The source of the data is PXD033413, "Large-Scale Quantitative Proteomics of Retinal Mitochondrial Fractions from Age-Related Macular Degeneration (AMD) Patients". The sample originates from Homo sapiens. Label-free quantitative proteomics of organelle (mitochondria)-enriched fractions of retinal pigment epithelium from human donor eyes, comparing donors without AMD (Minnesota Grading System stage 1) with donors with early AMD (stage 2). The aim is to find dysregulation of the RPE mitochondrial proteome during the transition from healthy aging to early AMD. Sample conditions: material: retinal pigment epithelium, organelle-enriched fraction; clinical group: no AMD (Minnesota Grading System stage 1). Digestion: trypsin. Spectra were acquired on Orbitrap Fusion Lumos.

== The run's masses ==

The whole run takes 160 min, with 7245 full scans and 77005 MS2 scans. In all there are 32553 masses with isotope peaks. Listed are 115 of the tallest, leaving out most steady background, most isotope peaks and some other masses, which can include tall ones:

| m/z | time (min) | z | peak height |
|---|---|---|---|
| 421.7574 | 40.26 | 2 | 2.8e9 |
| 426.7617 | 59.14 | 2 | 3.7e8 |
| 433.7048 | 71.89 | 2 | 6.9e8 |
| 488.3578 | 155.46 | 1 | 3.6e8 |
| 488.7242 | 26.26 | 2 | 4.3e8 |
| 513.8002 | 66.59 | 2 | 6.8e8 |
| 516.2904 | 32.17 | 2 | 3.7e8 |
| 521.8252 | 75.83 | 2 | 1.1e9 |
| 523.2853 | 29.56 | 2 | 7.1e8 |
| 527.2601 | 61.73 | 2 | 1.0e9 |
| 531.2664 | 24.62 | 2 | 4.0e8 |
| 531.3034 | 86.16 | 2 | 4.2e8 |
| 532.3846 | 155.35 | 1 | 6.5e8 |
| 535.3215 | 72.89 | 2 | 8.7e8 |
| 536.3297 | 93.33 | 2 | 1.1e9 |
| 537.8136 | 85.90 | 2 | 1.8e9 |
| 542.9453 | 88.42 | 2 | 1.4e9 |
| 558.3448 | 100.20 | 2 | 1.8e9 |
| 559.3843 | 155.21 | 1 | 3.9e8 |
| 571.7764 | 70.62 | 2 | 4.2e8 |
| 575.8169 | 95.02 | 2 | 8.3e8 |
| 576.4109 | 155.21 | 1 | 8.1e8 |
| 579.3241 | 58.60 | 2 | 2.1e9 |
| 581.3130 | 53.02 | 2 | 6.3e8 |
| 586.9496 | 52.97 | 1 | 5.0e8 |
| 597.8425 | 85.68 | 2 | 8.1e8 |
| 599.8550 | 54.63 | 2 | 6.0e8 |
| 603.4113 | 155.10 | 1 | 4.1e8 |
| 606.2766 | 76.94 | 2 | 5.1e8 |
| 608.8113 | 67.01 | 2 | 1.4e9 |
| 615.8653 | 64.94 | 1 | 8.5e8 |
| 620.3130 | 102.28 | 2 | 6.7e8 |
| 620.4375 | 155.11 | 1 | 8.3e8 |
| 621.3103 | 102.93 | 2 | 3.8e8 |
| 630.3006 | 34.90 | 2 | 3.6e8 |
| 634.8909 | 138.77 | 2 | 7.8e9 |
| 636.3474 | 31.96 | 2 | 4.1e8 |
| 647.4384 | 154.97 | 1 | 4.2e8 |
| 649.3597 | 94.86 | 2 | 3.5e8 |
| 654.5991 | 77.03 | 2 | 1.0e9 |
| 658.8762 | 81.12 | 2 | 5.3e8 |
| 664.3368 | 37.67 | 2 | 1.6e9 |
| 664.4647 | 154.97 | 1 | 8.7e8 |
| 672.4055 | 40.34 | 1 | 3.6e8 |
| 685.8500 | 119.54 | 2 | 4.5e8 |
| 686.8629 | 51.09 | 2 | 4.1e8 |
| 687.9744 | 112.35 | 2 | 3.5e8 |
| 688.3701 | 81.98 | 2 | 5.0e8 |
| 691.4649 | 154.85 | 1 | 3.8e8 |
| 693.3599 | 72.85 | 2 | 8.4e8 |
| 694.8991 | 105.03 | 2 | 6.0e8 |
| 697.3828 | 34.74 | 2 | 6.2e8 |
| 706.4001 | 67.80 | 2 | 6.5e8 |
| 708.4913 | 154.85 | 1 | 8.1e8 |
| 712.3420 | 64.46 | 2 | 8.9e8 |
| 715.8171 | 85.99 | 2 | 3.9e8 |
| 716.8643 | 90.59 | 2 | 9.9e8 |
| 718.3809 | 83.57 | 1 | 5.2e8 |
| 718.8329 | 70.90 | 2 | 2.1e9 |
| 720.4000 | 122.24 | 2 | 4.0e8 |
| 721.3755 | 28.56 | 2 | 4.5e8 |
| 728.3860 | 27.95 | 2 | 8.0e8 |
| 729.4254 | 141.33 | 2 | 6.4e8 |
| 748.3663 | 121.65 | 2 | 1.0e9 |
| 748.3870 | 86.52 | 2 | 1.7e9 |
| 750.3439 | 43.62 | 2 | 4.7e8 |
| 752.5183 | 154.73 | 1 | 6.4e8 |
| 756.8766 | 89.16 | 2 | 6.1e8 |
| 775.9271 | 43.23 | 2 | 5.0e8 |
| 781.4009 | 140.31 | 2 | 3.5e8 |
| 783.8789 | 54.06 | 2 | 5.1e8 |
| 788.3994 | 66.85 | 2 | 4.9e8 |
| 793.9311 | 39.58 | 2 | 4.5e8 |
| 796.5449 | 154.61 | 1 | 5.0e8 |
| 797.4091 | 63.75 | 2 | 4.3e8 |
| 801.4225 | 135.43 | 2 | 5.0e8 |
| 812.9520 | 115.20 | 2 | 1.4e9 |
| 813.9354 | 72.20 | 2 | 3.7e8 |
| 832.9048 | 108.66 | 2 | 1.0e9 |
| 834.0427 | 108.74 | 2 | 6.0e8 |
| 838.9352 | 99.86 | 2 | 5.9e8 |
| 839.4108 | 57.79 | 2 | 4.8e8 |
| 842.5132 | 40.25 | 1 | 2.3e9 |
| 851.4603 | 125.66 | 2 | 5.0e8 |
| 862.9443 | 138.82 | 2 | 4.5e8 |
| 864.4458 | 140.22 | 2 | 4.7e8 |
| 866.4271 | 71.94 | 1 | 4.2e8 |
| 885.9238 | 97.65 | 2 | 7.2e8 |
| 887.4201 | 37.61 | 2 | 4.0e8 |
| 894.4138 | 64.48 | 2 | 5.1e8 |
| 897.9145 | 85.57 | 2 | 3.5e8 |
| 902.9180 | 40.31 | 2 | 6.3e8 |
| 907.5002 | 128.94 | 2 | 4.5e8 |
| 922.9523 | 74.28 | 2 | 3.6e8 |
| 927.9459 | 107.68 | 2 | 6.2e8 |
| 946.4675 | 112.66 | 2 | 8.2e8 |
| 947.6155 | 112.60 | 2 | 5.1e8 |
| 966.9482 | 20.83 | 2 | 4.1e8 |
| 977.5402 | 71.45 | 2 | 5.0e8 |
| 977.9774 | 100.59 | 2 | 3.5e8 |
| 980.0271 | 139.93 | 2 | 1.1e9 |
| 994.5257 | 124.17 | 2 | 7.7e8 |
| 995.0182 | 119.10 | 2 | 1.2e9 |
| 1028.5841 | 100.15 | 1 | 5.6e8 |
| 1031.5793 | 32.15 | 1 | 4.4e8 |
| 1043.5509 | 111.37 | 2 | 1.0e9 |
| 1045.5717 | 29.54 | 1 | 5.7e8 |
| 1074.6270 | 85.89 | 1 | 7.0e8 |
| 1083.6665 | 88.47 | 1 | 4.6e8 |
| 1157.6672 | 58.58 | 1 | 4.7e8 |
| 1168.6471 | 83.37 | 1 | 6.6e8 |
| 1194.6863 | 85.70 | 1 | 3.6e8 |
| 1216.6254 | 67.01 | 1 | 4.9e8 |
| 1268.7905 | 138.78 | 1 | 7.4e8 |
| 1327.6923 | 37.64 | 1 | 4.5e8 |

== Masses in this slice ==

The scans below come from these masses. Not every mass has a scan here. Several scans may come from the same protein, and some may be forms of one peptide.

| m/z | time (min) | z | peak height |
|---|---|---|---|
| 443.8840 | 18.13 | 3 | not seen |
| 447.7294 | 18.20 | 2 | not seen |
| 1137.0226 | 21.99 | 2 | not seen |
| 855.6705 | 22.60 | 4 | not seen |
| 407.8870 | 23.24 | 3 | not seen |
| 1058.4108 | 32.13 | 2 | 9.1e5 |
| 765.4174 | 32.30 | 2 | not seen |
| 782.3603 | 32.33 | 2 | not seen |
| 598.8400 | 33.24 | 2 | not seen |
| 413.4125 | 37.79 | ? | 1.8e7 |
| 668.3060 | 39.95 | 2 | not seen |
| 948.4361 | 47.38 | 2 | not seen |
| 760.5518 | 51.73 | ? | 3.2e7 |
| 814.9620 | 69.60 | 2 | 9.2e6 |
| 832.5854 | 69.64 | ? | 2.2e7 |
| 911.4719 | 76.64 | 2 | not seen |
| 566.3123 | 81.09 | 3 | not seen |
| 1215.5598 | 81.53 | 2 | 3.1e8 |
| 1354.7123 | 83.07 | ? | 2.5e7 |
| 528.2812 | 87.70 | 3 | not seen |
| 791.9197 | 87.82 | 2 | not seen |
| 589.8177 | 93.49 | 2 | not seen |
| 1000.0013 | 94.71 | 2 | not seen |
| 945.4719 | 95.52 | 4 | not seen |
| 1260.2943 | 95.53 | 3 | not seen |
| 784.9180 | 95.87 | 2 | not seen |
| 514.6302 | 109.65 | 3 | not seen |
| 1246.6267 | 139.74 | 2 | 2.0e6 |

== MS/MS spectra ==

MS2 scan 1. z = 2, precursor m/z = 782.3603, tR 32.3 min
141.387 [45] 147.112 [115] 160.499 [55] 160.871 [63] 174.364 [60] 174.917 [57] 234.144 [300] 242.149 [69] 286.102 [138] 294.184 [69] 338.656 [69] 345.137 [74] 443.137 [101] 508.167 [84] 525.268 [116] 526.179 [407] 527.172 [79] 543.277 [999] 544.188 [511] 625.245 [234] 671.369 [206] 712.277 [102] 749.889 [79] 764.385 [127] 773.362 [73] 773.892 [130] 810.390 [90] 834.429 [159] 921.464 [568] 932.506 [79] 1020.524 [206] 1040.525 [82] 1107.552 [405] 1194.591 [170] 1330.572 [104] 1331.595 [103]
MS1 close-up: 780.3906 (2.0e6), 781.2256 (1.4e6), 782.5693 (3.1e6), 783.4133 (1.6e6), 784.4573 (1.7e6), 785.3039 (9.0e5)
Proposed peptide: (-17.03)-QESDTVSYKPPDSK - 99%
From: Testis-expressed protein 2 (TEX2, Q8IWB9)
Ion assignments: 147.112 y1, 234.144 y2, 543.277 y5, 671.369 y6, 834.429 y7, 921.464 y8, 1020.524 y9, 443.137 b4, 544.188 b5, 1330.572 b12, 525.268 y5-H2O, 526.179 b5-H2O, 625.245 b6-H2O, 712.277 b7-H2O, 773.362 precursor-H2O++

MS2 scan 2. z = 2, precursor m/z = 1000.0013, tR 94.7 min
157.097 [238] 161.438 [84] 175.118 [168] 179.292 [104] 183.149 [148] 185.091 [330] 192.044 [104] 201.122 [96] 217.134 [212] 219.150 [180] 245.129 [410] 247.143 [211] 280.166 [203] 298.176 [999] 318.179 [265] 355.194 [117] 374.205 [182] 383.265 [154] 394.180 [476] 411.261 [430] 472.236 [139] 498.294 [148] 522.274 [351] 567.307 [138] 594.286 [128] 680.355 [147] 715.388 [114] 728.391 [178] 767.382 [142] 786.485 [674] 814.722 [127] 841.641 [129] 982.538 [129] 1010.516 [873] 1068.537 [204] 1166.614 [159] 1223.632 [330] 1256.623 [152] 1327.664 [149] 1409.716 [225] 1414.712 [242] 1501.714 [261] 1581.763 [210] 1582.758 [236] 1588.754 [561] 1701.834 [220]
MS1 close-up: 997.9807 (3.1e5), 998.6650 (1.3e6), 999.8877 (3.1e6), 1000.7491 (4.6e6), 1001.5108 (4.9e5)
Proposed peptide: SPILSSSASTSTLSSAKPFM - 99%
From: Testis-expressed protein 2 (TEX2, Q8IWB9)
Ion assignments: 394.180 y3, 522.274 y4, 680.355 y6, 767.382 y7, 1068.537 y10, 1256.623 y12, 1327.664 y13, 1414.712 y14, 1501.714 y15, 1588.754 y16, 1701.834 y17, 185.091 b2, 298.176 b3, 411.261 b4, 498.294 b5, 280.166 b3-H2O, 567.307 b6-H2O, 157.097 a2, 383.265 a4, 201.122 internal LS, 217.134 internal PF-CO, 245.129 internal PF, 374.205 internal SSAK

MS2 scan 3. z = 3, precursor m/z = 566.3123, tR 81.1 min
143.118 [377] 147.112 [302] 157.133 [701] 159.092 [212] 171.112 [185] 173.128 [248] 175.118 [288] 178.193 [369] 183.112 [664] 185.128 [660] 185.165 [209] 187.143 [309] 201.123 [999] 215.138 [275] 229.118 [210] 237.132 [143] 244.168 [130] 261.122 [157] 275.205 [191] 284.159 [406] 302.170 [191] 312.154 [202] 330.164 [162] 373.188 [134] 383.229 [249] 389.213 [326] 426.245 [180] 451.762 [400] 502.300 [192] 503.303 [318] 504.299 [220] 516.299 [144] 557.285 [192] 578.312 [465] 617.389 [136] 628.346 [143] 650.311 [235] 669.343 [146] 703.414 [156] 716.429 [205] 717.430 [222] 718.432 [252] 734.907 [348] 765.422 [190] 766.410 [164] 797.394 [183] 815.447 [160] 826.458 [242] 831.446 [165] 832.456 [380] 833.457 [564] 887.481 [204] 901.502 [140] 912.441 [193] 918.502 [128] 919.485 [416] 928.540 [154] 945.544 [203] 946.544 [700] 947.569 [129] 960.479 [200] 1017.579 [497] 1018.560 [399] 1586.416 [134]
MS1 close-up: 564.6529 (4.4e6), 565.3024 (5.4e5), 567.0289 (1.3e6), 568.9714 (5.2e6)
Proposed peptide: EVTLVHVTDWIEKK - 99%
From: Testis-expressed protein 2 (TEX2, Q8IWB9)
Ion assignments: 147.112 y1, 275.205 y2, 703.414 y5, 919.485 y7, 1018.560 y8, 578.312 y9++, 734.907 y12++, 229.118 b2, 330.164 b3, 312.154 b3-H2O, 201.123 a2, 302.170 a3, 159.092 imm(W)

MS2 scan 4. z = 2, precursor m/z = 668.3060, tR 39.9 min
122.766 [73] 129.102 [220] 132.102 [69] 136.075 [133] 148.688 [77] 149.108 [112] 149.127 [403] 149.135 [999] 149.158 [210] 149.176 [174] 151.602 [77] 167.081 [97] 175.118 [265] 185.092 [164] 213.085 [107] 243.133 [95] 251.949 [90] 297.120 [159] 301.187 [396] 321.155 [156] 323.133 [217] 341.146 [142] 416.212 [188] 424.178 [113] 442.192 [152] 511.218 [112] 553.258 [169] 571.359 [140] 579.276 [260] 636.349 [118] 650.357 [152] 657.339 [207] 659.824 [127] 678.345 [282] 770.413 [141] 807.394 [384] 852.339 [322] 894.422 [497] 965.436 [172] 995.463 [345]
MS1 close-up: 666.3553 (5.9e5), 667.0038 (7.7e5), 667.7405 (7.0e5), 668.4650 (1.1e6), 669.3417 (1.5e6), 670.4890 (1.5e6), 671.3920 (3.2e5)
Proposed peptide: (-17.03)-QTQTSEVYDGPK - 99%
From: Pericentriolar material 1 protein (PCM1, Q15154)
Ion assignments: 301.187 y3, 416.212 y4, 579.276 y5, 678.345 y6, 807.394 y7, 894.422 y8, 995.463 y9, 213.085 b2, 341.146 b3, 442.192 b4, 129.102 y1-H2O, 553.258 y10-H2O++, 323.133 b3-H2O, 424.178 b4-H2O, 511.218 b5-H2O, 185.092 a2, 136.075 imm(Y)

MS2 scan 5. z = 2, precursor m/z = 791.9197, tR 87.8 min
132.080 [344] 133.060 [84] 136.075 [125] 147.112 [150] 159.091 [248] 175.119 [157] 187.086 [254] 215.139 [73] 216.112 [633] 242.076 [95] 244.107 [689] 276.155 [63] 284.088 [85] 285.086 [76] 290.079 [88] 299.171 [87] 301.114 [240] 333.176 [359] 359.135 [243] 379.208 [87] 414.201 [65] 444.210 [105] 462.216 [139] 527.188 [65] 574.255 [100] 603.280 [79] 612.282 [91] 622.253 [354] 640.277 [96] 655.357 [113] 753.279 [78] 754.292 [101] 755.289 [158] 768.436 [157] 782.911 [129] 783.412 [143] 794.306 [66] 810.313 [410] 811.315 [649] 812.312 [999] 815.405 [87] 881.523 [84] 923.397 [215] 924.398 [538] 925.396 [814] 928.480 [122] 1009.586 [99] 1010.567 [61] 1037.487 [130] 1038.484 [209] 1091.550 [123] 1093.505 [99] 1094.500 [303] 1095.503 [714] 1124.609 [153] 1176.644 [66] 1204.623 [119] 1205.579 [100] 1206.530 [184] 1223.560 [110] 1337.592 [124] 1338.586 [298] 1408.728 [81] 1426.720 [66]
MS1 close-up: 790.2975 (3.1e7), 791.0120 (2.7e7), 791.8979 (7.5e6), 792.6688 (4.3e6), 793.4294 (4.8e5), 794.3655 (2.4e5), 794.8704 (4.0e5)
Proposed peptide: SSQRDQILYLFGR - 90%
From: Testis-expressed protein 2 (TEX2, Q8IWB9)
Ion assignments: 175.119 y1, 379.208 y3, 655.357 y5, 768.436 y6, 881.523 y7, 1009.586 y8, 1124.609 y9, 574.255 b5, 815.405 b7, 928.480 b8, 1091.550 b9, 1204.623 b10, 1408.728 b12, 1176.644 a10, 782.911 precursor-H2O++, 783.412 precursor-NH3++, 136.075 imm(Y)
Likely interfering peptide: GWDQGLLGMC(+57.02)EGEK (2+), giving 147.112 y1, 244.107 b2, 276.155 y2, 333.176 y3, 359.135 b3, 462.216 y4, 622.253 y5, 810.313 y7, 923.397 y8, 1093.505 y10

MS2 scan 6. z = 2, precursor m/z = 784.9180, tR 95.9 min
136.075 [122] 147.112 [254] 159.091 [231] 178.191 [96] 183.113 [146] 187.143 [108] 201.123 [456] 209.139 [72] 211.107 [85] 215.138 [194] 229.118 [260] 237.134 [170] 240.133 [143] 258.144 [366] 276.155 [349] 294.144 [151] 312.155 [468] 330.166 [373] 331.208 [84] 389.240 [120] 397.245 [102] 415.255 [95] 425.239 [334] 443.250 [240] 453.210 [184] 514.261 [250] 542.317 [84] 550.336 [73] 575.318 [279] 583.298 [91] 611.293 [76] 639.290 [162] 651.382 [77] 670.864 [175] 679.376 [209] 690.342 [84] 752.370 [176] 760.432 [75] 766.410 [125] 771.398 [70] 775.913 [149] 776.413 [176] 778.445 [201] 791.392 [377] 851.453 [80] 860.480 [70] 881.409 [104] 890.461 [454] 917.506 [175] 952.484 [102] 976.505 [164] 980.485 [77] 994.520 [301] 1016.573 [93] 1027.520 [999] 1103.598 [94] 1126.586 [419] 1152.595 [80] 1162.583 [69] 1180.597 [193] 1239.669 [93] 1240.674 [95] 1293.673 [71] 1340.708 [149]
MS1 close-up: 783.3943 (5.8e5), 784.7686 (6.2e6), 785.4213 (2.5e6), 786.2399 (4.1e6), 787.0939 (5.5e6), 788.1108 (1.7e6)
Relative to scan 3, the neutral mass is about 128.09 Da lighter. Recurring here: scan 3's b2, b3 and y1. Shifted by that mass, divided by the ion's charge: scan 3's y5 to 575.318 (y4 here), y7 to 791.392 (y6 here), y8 to 890.461 (y7 here), y9++ to 514.261 (y8++ here), y12++ to 670.864 (y11++ here).
Proposed peptide: EVTLVHVTDWIEK - 99%
From: Testis-expressed protein 2 (TEX2, Q8IWB9)
Ion assignments: 147.112 y1, 276.155 y2, 389.240 y3, 575.318 y4, 690.342 y5, 791.392 y6, 890.461 y7, 1027.520 y8, 514.261 y8++, 1126.586 y9, 1239.669 y10, 1340.708 y11, 670.864 y11++, 229.118 b2, 330.166 b3, 443.250 b4, 542.317 b5, 679.376 b6, 778.445 b7, 994.520 b9, 1180.597 b10, 1293.673 b11, 258.144 y2-H2O, 211.107 b2-H2O, 312.155 b3-H2O, 425.239 b4-H2O, 760.432 b7-H2O, 976.505 b9-H2O, 1162.583 b10-H2O, 201.123 a2, 415.255 a4, 651.382 a6, 1152.595 a10, 775.913 precursor-H2O++, 187.143 internal TL-CO, 209.139 internal VH-CO, 215.138 internal TL, 237.134 internal VH, 453.210 internal HVTD, 159.091 imm(W), 776.413 precursor-H2O++ M+1, 1240.674 y10 M+1

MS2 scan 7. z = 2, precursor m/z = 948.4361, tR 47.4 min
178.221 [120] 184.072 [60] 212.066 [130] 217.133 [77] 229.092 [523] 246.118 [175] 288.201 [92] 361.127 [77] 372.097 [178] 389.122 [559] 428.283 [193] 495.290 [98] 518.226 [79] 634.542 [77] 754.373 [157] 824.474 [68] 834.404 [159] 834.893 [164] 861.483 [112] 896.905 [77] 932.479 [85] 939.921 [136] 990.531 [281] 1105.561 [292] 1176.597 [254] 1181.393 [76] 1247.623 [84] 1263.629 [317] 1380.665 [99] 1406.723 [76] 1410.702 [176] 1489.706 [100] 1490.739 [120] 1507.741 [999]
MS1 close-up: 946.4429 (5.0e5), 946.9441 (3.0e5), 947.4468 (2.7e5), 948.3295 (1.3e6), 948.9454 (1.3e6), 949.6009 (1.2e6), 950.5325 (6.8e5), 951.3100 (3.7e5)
Proposed peptide: NNC(+57.02)PFSADENYRPLAK - 99%
From: Pericentriolar material 1 protein (PCM1, Q15154)
Ion assignments: 428.283 y4, 861.483 y7, 990.531 y8, 1105.561 y9, 1176.597 y10, 1263.629 y11, 1410.702 y12, 1507.741 y13, 754.373 y13++, 834.404 y14++, 229.092 b2, 389.122 b3, 1490.739 y13-NH3, 212.066 b2-NH3, 372.097 b3-NH3, 361.127 a3, 939.921 precursor-NH3++, 518.226 internal PFSAD

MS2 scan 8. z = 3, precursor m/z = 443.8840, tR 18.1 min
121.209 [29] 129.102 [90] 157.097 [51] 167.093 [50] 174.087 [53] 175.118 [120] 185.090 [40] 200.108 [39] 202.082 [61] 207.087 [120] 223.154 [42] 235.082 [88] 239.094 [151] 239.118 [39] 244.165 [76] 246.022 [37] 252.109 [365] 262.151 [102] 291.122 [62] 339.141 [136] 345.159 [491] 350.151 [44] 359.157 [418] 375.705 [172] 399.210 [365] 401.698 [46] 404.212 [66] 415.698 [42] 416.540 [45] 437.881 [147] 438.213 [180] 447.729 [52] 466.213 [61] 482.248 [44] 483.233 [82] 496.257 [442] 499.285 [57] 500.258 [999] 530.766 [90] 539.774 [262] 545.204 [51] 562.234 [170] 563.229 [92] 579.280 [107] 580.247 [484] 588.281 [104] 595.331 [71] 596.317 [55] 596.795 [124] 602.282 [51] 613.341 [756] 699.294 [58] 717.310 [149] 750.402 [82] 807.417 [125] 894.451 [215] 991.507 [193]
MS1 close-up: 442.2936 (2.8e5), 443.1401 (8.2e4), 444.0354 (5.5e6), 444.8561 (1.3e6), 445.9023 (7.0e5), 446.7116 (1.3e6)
Proposed peptide: HNSPSGHLTHSR - 99%
From: Testis-expressed protein 2 (TEX2, Q8IWB9)
Ion assignments: 175.118 y1, 262.151 y2, 399.210 y3, 200.108 y3++, 500.258 y4, 613.341 y5, 750.402 y6, 375.705 y6++, 807.417 y7, 404.212 y7++, 894.451 y8, 447.729 y8++, 991.507 y9, 496.257 y9++, 539.774 y10++, 596.795 y11++, 252.109 b2, 339.141 b3, 580.247 b6, 717.310 b7, 359.157 b7++, 415.698 b8++, 482.248 y4-H2O, 483.233 y4-NH3, 595.331 y5-H2O, 596.317 y5-NH3, 530.766 y10-H2O++, 588.281 y11-NH3++, 235.082 b2-NH3, 562.234 b6-H2O, 699.294 b7-H2O, 350.151 b7-H2O++, 437.881 precursor-H2O+++, 438.213 precursor-NH3+++, 174.087 internal NS-CO, 202.082 internal NS

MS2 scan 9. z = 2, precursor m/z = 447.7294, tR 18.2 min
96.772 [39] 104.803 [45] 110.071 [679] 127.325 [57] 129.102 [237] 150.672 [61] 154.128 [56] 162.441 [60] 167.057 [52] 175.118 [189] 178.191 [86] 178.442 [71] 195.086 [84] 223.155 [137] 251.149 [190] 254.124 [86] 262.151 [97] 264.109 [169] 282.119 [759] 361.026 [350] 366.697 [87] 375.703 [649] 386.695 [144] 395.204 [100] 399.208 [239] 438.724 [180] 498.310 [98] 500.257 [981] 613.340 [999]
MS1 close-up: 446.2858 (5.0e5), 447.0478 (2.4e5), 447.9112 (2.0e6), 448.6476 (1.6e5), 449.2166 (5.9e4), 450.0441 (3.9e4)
Compared with scan 8, this peptide measures about 435.19 Da lighter. The peaks in common include scan 8's y1, y2, y3, y4, y5 and y6++. Shifted by that mass: that scan's b7 to 282.119 (b3 here).
Proposed peptide: SGHLTHSR - 99%
From: Testis-expressed protein 2 (TEX2, Q8IWB9)
Ion assignments: 175.118 y1, 262.151 y2, 399.208 y3, 500.257 y4, 613.340 y5, 375.703 y6++, 282.119 b3, 395.204 b4, 366.697 y6-H2O++, 264.109 b3-H2O, 254.124 a3, 438.724 precursor-H2O++, 195.086 internal GH, 223.155 internal HL-CO, 251.149 internal HL, 110.071 imm(H)

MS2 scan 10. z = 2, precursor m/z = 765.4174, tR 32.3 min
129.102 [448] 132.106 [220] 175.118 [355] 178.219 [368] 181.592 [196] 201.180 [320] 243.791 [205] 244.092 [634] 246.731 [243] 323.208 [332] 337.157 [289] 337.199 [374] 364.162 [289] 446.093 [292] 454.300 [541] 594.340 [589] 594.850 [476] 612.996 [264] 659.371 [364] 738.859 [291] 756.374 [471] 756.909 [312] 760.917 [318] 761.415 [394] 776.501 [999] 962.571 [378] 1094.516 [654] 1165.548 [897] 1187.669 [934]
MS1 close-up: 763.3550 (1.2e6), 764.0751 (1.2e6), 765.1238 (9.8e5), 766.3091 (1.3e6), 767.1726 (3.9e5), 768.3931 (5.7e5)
Proposed peptide: ENVPQGEPPKPPLK - 90%
From: Interferon alpha-inducible protein 27-like protein 2 (IFI27L2, Q9H2X8)
Ion assignments: 454.300 y4, 776.501 y7, 962.571 y9, 1187.669 y11, 594.340 y11++, 244.092 b2, 129.102 y1-H2O, 756.909 precursor-NH3++, 323.208 internal PPK

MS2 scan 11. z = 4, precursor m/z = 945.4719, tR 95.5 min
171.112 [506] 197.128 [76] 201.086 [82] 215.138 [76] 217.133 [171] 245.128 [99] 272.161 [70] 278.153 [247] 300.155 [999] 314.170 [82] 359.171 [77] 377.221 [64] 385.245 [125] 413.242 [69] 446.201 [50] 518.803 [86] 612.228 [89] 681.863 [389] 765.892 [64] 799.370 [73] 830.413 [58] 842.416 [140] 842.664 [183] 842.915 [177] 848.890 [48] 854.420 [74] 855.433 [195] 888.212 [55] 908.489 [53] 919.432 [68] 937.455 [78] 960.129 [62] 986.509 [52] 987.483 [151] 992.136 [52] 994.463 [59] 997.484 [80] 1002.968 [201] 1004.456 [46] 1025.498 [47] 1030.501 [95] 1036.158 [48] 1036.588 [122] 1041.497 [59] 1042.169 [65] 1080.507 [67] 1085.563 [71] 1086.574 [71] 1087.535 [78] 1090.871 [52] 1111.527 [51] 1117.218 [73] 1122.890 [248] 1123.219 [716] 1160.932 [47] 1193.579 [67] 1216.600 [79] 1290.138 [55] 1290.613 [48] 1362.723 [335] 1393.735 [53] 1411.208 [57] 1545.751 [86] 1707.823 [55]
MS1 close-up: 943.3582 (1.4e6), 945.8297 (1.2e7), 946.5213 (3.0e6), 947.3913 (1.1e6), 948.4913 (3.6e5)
Proposed peptide: VAEIPFNSTNKYQLSIHETEDPNDNRYLLVMK - 90%
From: Sodium/potassium-transporting ATPase subunit alpha-3 (ATP1A3, P13637)
Ion assignments: 278.153 y2, 377.221 y3, 1036.588 y8, 518.803 y8++, 1362.723 y11, 681.863 y11++, 1707.823 y14, 854.420 y14++, 987.483 y16++, 1087.535 y18++, 1041.497 y26+++, 1122.890 y28+++, 171.112 b2, 300.155 b3, 413.242 b4, 272.161 a3, 385.245 a4, 201.086 internal AE, 217.133 internal PF-CO, 245.128 internal PF, 314.170 internal AEI, 359.171 internal PFN, 446.201 internal PFNS, 1123.219 y28+++ M+1

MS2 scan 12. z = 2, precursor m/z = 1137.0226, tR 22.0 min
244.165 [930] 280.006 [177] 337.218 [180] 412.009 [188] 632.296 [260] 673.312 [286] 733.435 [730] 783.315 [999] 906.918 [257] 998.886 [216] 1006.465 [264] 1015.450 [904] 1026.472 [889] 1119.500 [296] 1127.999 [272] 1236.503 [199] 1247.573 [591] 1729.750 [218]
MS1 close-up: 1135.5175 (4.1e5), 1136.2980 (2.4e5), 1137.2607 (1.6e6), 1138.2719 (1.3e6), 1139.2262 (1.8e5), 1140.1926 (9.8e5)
Proposed peptide: AQTDKETSEEKPPAEGSEDPK - 90%
From: Testis-expressed protein 2 (TEX2, Q8IWB9)
Ion assignments: 244.165 y2, 632.296 y6, 1026.472 y10, 1729.750 y16, 673.312 b6, 1119.500 b10, 1247.573 b11, 1015.450 b19++, 1127.999 precursor-H2O++

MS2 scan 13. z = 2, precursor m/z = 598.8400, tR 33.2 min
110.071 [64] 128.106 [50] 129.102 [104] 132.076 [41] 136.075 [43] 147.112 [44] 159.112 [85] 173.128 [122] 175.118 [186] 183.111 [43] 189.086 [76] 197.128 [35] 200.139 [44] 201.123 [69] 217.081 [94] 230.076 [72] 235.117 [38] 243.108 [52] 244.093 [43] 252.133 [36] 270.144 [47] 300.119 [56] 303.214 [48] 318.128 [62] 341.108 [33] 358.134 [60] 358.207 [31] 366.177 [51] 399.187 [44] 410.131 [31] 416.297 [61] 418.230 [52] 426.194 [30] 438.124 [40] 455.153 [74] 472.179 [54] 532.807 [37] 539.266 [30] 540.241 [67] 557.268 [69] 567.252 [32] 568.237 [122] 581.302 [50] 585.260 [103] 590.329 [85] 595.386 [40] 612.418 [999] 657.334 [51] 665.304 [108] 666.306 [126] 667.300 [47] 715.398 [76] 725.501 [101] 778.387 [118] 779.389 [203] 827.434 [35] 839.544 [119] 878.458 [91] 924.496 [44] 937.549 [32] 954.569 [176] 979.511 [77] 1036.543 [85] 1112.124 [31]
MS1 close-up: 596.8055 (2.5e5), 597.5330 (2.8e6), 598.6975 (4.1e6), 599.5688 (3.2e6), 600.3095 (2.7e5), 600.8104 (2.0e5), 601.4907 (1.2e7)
Proposed peptide: GGQDNIPVLKR - 99%
From: Sodium/potassium-transporting ATPase subunit alpha-3 (ATP1A3, P13637)
Ion assignments: 175.118 y1, 303.214 y2, 416.297 y3, 612.418 y5, 725.501 y6, 839.544 y7, 954.569 y8, 243.108 b3, 358.134 b4, 472.179 b5, 585.260 b6, 595.386 y5-NH3, 937.549 y8-NH3, 341.108 b4-NH3, 455.153 b5-NH3, 567.252 b6-H2O, 568.237 b6-NH3, 557.268 a6, 590.329 precursor-NH3++, 197.128 internal PV, 230.076 internal DN, 244.093 internal QD

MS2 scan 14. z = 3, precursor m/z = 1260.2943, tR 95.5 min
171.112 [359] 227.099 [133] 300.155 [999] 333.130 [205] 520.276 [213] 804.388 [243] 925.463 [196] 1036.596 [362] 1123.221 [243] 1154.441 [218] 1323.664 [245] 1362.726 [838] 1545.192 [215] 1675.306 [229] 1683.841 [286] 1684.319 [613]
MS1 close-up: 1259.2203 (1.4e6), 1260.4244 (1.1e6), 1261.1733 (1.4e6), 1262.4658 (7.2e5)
Same neutral mass as scan 11, in a different charge state and at about the same time. The peaks in common include that scan's b2, b3, y8 and y11.
Proposed peptide: VAEIPFNSTNKYQLSIHETEDPNDNRYLLVMK - 60%
From: Sodium/potassium-transporting ATPase subunit alpha-3 (ATP1A3, P13637), if the peptide is right
Ion assignments: 1036.596 y8, 1362.726 y11, 171.112 b2, 300.155 b3, 1675.306 y28-NH3++

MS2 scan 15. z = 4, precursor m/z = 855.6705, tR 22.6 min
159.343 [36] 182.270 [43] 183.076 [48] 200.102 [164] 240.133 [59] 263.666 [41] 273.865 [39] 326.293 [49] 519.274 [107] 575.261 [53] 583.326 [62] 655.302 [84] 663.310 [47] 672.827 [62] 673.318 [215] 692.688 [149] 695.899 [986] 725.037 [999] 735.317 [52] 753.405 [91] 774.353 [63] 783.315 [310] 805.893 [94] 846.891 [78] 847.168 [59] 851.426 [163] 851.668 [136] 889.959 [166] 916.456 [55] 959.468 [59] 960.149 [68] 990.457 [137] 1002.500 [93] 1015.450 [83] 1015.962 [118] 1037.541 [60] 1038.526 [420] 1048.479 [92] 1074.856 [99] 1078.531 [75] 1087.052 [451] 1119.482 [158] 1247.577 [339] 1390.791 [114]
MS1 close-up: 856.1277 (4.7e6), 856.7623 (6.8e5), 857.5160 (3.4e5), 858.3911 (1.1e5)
Relative to scan 12, the neutral mass is about 1146.62 Da heavier. The peaks in common include that scan's b6, b10, b11 and b19++. Moved by the same mass: scan 12's y2 to 1390.791 (y12 here).
Proposed peptide: AQTDKETSEEKPPAEGSEDPKKPPRPQEGTR - 90%
From: Testis-expressed protein 2 (TEX2, Q8IWB9)
Ion assignments: 1037.541 y9, 519.274 y9++, 583.326 y10++, 1390.791 y12, 695.899 y12++, 753.405 y13++, 889.959 y16++, 1038.526 y19++, 692.688 y19+++, 1087.052 y20++, 725.037 y20+++, 916.456 y25+++, 959.468 y26+++, 805.893 y29++++, 200.102 b2, 673.318 b6, 774.353 b7, 1119.482 b10, 1247.577 b11, 672.827 b12++, 1015.450 b19++, 1078.531 y20-NH3++, 183.076 b2-NH3, 655.302 b6-H2O, 851.426 precursor-NH3++++

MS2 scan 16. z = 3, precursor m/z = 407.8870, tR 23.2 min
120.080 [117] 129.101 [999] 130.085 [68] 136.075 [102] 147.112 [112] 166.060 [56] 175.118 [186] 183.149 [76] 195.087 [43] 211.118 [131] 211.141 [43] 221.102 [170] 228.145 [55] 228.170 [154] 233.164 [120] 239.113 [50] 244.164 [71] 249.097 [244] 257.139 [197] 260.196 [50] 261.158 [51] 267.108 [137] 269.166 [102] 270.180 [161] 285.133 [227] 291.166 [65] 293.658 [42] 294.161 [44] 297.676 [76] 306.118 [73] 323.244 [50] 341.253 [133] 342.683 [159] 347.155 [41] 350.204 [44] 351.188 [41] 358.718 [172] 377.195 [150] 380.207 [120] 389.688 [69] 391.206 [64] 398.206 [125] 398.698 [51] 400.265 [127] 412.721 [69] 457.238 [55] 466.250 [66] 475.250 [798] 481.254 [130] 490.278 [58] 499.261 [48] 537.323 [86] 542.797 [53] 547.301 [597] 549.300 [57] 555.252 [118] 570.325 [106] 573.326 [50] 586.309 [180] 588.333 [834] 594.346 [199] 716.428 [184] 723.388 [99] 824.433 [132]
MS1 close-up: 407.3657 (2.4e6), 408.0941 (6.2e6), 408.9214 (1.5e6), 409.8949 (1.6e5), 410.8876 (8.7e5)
Proposed peptide: HFLTEGHRPK - 99%
From: Ceramide synthase 4 (CERS4, Q9HA82)
Ion assignments: 147.112 y1, 244.164 y2, 400.265 y3, 537.323 y4, 269.166 y4++, 594.346 y5, 297.676 y5++, 723.388 y6, 824.433 y7, 412.721 y7++, 542.797 y9++, 285.133 b2, 499.261 b4, 129.101 y1-H2O, 130.085 y1-NH3, 380.207 b3-H2O, 481.254 b4-H2O, 257.139 a2, 351.188 internal GHR, 120.080 imm(F)

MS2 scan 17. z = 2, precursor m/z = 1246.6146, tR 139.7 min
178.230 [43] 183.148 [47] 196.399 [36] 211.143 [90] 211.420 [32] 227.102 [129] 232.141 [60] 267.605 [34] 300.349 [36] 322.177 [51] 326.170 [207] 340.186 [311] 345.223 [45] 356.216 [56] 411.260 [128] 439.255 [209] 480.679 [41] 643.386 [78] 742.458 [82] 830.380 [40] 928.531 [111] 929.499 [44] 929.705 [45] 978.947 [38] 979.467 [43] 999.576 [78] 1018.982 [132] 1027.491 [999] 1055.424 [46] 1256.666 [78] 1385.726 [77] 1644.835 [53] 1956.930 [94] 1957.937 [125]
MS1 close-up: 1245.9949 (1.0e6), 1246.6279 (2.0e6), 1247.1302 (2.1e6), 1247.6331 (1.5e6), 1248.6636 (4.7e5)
Proposed peptide: LPEVPPSEEEEQEAWVNALLGR - 99%
From: Testis-expressed protein 2 (TEX2, Q8IWB9)
Ion assignments: 232.141 y2, 345.223 y3, 643.386 y6, 742.458 y7, 928.531 y8, 999.576 y9, 1256.666 y11, 1385.726 y12, 1956.930 y17, 1027.491 y18++, 211.143 b2, 340.186 b3, 439.255 b4, 1018.982 y18-NH3++, 322.177 b3-H2O, 183.148 a2, 411.260 a4, 227.102 internal PE, 326.170 internal PEV, 1957.937 y17 M+1

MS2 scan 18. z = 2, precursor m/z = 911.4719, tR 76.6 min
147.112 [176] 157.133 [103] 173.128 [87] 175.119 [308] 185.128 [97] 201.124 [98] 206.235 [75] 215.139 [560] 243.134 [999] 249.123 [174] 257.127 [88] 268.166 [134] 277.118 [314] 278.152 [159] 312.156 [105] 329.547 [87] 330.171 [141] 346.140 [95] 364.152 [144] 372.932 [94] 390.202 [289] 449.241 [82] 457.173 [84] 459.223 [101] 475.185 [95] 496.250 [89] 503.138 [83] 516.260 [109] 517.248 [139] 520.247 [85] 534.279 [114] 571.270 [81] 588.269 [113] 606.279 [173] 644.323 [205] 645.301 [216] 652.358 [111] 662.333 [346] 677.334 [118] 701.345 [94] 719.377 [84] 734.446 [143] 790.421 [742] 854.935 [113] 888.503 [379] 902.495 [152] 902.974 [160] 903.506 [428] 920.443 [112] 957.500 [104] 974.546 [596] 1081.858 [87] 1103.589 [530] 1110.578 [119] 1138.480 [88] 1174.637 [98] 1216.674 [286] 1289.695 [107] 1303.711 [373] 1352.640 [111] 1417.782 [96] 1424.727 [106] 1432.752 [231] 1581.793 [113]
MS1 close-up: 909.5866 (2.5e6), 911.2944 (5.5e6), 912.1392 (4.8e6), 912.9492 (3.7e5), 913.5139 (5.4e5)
Proposed peptide: LEFESLEALKQQQMK - 99%
From: Anoctamin-10 (ANO10, Q9NW15)
Ion assignments: 147.112 y1, 278.152 y2, 534.279 y4, 662.333 y5, 790.421 y6, 903.506 y7, 974.546 y8, 1103.589 y9, 1216.674 y10, 1303.711 y11, 652.358 y11++, 1432.752 y12, 854.935 y14++, 243.134 b2, 390.202 b3, 606.279 b5, 516.260 y4-H2O, 517.248 y4-NH3, 645.301 y5-NH3, 588.269 b5-H2O, 701.345 b6-H2O, 215.139 a2, 902.974 precursor-NH3++, 157.133 internal AL-CO, 173.128 internal SL-CO, 185.128 internal AL, 201.124 internal SL, 249.123 internal EF-CO, 257.127 internal QQ, 277.118 internal EF, 346.140 internal FES-H2O, 364.152 internal FES

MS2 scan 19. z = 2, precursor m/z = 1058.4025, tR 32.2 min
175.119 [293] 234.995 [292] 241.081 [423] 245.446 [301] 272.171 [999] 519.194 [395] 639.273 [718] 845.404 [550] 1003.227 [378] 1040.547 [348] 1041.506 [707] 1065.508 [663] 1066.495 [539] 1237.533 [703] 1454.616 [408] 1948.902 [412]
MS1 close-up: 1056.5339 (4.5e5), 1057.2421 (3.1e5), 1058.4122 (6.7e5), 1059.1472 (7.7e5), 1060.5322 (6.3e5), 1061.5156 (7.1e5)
Proposed peptide: EEEC(+57.02)DSEGDGYGSDSNIPR - 90%
From: Testis-expressed protein 2 (TEX2, Q8IWB9)
Ion assignments: 175.119 y1, 272.171 y2, 845.404 y8, 1065.508 y10, 1237.533 y12, 241.081 b2-H2O

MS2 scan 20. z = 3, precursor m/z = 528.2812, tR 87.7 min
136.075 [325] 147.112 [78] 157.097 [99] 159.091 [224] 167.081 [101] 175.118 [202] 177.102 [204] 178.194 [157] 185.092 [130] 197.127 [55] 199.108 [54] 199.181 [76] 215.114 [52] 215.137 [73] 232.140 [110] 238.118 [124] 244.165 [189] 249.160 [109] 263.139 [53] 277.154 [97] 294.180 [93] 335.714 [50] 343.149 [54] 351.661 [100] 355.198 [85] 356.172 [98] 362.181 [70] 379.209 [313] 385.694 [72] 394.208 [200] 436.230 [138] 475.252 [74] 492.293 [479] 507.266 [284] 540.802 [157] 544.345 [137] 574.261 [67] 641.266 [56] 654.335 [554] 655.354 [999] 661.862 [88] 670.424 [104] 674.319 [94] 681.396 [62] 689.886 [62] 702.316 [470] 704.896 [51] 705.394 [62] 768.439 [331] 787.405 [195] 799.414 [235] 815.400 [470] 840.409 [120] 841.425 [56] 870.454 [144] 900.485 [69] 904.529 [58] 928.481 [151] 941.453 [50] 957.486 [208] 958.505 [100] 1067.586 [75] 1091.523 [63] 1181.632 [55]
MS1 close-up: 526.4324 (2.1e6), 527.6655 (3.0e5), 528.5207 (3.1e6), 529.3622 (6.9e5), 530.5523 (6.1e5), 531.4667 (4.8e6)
The same neutral mass as scan 5, at another charge and at about the same time. Recurring here: scan 5's b5, b7, b8, y1, y3, y5 and y6.
Proposed peptide: SSQRDQILYLFGR - 99%
From: Testis-expressed protein 2 (TEX2, Q8IWB9)
Ion assignments: 175.118 y1, 232.140 y2, 379.209 y3, 492.293 y4, 655.354 y5, 768.439 y6, 704.896 y11++, 574.261 b5, 702.316 b6, 351.661 b6++, 815.400 b7, 928.481 b8, 215.114 y2-NH3, 362.181 y3-NH3, 343.149 b6-NH3++, 674.319 a6, 787.405 a7, 900.485 a8, 249.160 internal LY-CO, 277.154 internal LY, 136.075 imm(Y), 705.394 y11++ M+1

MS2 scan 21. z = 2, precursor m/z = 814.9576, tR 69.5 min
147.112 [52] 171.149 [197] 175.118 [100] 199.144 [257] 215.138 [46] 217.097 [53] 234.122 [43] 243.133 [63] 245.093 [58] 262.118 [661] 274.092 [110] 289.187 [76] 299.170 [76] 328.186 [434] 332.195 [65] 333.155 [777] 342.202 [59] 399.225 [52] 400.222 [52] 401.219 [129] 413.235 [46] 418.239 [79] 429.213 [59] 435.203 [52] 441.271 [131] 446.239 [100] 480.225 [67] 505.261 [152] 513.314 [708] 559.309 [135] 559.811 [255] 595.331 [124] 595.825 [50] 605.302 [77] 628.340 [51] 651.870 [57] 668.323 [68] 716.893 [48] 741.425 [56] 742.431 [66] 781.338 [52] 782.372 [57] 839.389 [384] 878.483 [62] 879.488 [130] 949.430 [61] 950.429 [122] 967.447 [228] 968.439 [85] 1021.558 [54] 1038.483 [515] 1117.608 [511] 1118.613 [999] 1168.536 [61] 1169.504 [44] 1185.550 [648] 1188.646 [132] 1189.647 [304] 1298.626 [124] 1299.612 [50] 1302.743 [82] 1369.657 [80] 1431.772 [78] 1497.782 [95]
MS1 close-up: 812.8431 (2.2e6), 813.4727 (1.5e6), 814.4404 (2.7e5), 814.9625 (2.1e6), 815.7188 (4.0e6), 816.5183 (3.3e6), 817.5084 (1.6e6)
Proposed peptide: VVEIAPAAHLDPQLR - 99%
From: Pyruvate carboxylase, mitochondrial (PC, P11498)
Ion assignments: 175.118 y1, 513.314 y4, 628.340 y5, 741.425 y6, 878.483 y7, 1117.608 y10, 559.309 y10++, 1188.646 y11, 199.144 b2, 328.186 b3, 441.271 b4, 171.149 a2, 342.202 internal VEI, 605.302 internal PAAHLD
Likely interfering peptide: FNALFAQGNYSEAAK (2+), giving 147.112 y1, 262.118 b2, 289.187 y3, 333.155 b3, 446.239 b4, 505.261 y5, 668.323 y6, 782.372 y7, 839.389 y8, 967.447 y9, 1038.483 y10, 1185.550 y11

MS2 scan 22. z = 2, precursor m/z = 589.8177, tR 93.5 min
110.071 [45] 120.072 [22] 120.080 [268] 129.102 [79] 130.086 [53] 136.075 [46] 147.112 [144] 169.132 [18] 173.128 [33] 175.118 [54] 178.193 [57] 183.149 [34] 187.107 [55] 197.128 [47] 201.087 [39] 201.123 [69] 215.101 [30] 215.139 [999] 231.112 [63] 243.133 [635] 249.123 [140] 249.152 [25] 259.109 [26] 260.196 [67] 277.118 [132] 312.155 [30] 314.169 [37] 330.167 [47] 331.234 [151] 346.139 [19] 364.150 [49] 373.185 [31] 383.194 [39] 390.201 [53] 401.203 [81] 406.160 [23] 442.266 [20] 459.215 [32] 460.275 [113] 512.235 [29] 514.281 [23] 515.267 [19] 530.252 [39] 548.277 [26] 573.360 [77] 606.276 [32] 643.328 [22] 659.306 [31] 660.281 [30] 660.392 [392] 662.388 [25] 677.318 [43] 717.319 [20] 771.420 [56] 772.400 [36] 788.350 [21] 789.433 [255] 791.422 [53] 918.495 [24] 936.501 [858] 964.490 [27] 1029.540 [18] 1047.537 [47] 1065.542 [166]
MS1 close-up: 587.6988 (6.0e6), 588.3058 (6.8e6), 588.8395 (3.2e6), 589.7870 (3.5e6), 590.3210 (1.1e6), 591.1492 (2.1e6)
Against scan 18, the neutral mass is about 643.31 Da lighter. The peaks in common include that scan's b2, b3, b5 and y1. Moved by the same mass: that scan's y7 to 260.196 (y2 here), y8 to 331.234 (y3 here), y9 to 460.275 (y4 here), y10 to 573.360 (y5 here), y11 to 660.392 (y6 here).
Proposed peptide: LEFESLEALK - 99%
From: Anoctamin-10 (ANO10, Q9NW15)
Ion assignments: 147.112 y1, 260.196 y2, 331.234 y3, 460.275 y4, 573.360 y5, 660.392 y6, 789.433 y7, 936.501 y8, 1065.542 y9, 243.133 b2, 390.201 b3, 606.276 b5, 129.102 y1-H2O, 130.086 y1-NH3, 442.266 y4-H2O, 771.420 y7-H2O, 772.400 y7-NH3, 918.495 y8-H2O, 1047.537 y9-H2O, 215.139 a2, 173.128 internal SL-CO, 201.087 internal EA, 201.123 internal SL, 249.123 internal EF-CO, 259.109 internal EF-H2O, 277.118 internal EF, 312.155 internal ESL-H2O, 314.169 internal LEA, 330.167 internal ESL, 346.139 internal FES-H2O, 364.150 internal FES, 401.203 internal SLEA, 406.160 internal EFE, 120.080 imm(F)

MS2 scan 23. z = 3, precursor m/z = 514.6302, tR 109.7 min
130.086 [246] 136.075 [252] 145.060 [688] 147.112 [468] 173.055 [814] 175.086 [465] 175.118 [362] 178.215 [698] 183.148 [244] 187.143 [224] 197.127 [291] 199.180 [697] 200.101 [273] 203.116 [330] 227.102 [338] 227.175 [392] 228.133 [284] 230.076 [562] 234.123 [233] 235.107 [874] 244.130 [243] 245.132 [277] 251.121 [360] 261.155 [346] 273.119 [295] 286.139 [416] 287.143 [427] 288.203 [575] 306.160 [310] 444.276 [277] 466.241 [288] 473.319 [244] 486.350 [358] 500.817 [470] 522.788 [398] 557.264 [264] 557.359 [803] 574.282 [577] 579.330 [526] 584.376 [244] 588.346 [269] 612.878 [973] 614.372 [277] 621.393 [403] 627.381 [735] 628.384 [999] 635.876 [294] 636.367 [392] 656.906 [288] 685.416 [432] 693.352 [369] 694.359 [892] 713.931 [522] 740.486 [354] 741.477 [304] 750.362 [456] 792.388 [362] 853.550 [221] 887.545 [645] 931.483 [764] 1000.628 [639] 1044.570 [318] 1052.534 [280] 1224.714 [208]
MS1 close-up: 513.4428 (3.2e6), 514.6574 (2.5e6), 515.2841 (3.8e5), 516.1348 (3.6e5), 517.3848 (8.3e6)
Proposed peptide: DGGAQLLFRPLLNK - 99%
From: Anoctamin-10 (ANO10, Q9NW15)
Ion assignments: 147.112 y1, 261.155 y2, 584.376 y5, 887.545 y7, 444.276 y7++, 1000.628 y8, 500.817 y8++, 557.359 y9++, 621.393 y10++, 656.906 y11++, 685.416 y12++, 713.931 y13++, 173.055 b2, 230.076 b3, 130.086 y1-NH3, 244.130 y2-NH3, 612.878 y10-NH3++, 145.060 a2

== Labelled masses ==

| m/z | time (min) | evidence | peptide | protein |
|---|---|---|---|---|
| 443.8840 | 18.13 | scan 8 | HNSPSGHLTHSR | TEX2 |
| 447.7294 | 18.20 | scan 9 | SGHLTHSR | TEX2 |
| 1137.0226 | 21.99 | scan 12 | AQTDKETSEEKPPAEGSEDPK | TEX2 |
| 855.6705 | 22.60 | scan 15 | AQTDKETSEEKPPAEGSEDPKKPPRPQEGTR | TEX2 |
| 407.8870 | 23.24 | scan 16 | HFLTEGHRPK | CERS4 |
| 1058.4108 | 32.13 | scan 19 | EEEC(+57.02)DSEGDGYGSDSNIPR | TEX2 |
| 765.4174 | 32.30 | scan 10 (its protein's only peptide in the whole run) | ENVPQGEPPKPPLK | IFI27L2 (rests on one peptide) |
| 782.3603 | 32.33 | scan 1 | (-17.03)-QESDTVSYKPPDSK | TEX2 |
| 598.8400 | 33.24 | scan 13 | GGQDNIPVLKR | ATP1A3 |
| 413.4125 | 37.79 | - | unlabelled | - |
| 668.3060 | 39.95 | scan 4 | (-17.03)-QTQTSEVYDGPK | PCM1 |
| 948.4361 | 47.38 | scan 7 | NNC(+57.02)PFSADENYRPLAK | PCM1 |
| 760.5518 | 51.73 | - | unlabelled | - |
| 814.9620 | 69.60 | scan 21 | VVEIAPAAHLDPQLR | PC |
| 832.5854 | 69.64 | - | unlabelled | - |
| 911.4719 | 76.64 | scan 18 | LEFESLEALKQQQMK | ANO10 |
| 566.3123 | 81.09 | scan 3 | EVTLVHVTDWIEKK | TEX2 |
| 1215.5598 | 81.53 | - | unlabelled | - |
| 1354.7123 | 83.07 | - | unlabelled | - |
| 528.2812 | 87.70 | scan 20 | SSQRDQILYLFGR | TEX2 |
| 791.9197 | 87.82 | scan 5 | SSQRDQILYLFGR | TEX2 |
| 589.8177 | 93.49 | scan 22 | LEFESLEALK | ANO10 |
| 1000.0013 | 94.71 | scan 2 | SPILSSSASTSTLSSAKPFM | TEX2 |
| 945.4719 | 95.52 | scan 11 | VAEIPFNSTNKYQLSIHETEDPNDNRYLLVMK | ATP1A3 |
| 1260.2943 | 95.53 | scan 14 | VAEIPFNSTNKYQLSIHETEDPNDNRYLLVMK (uncertain) | ATP1A3, if the peptide is right |
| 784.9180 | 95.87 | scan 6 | EVTLVHVTDWIEK | TEX2 |
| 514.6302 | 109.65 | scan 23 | DGGAQLLFRPLLNK | ANO10 |
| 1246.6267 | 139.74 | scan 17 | LPEVPPSEEEEQEAWVNALLGR | TEX2 |

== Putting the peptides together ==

- Scans 1, 2, 3, 5, 6, 8, 9, 12, 15, 17, 19 and 20: 11 peptides of Testis-expressed protein 2 (TEX2, Q8IWB9). These scans cover residues 170-189, 228-241, 348-366, 649-692, 734-745, 809-830 and 1068-1081 of its 1127 residues.
- Scans 4 and 7: 2 peptides of Pericentriolar material 1 protein (PCM1, Q15154). These scans cover residues 955-970 and 1750-1761 of its 2024 residues.
- Scans 11 and 13: 2 peptides of Sodium/potassium-transporting ATPase subunit alpha-3 (ATP1A3, P13637). These scans cover residues 425-435 and 467-498 of its 1013 residues. Scan 14 may belong here too.
- Scans 18, 22 and 23: 3 peptides of Anoctamin-10 (ANO10, Q9NW15). These scans cover residues 45-58 and 627-641 of its 660 residues.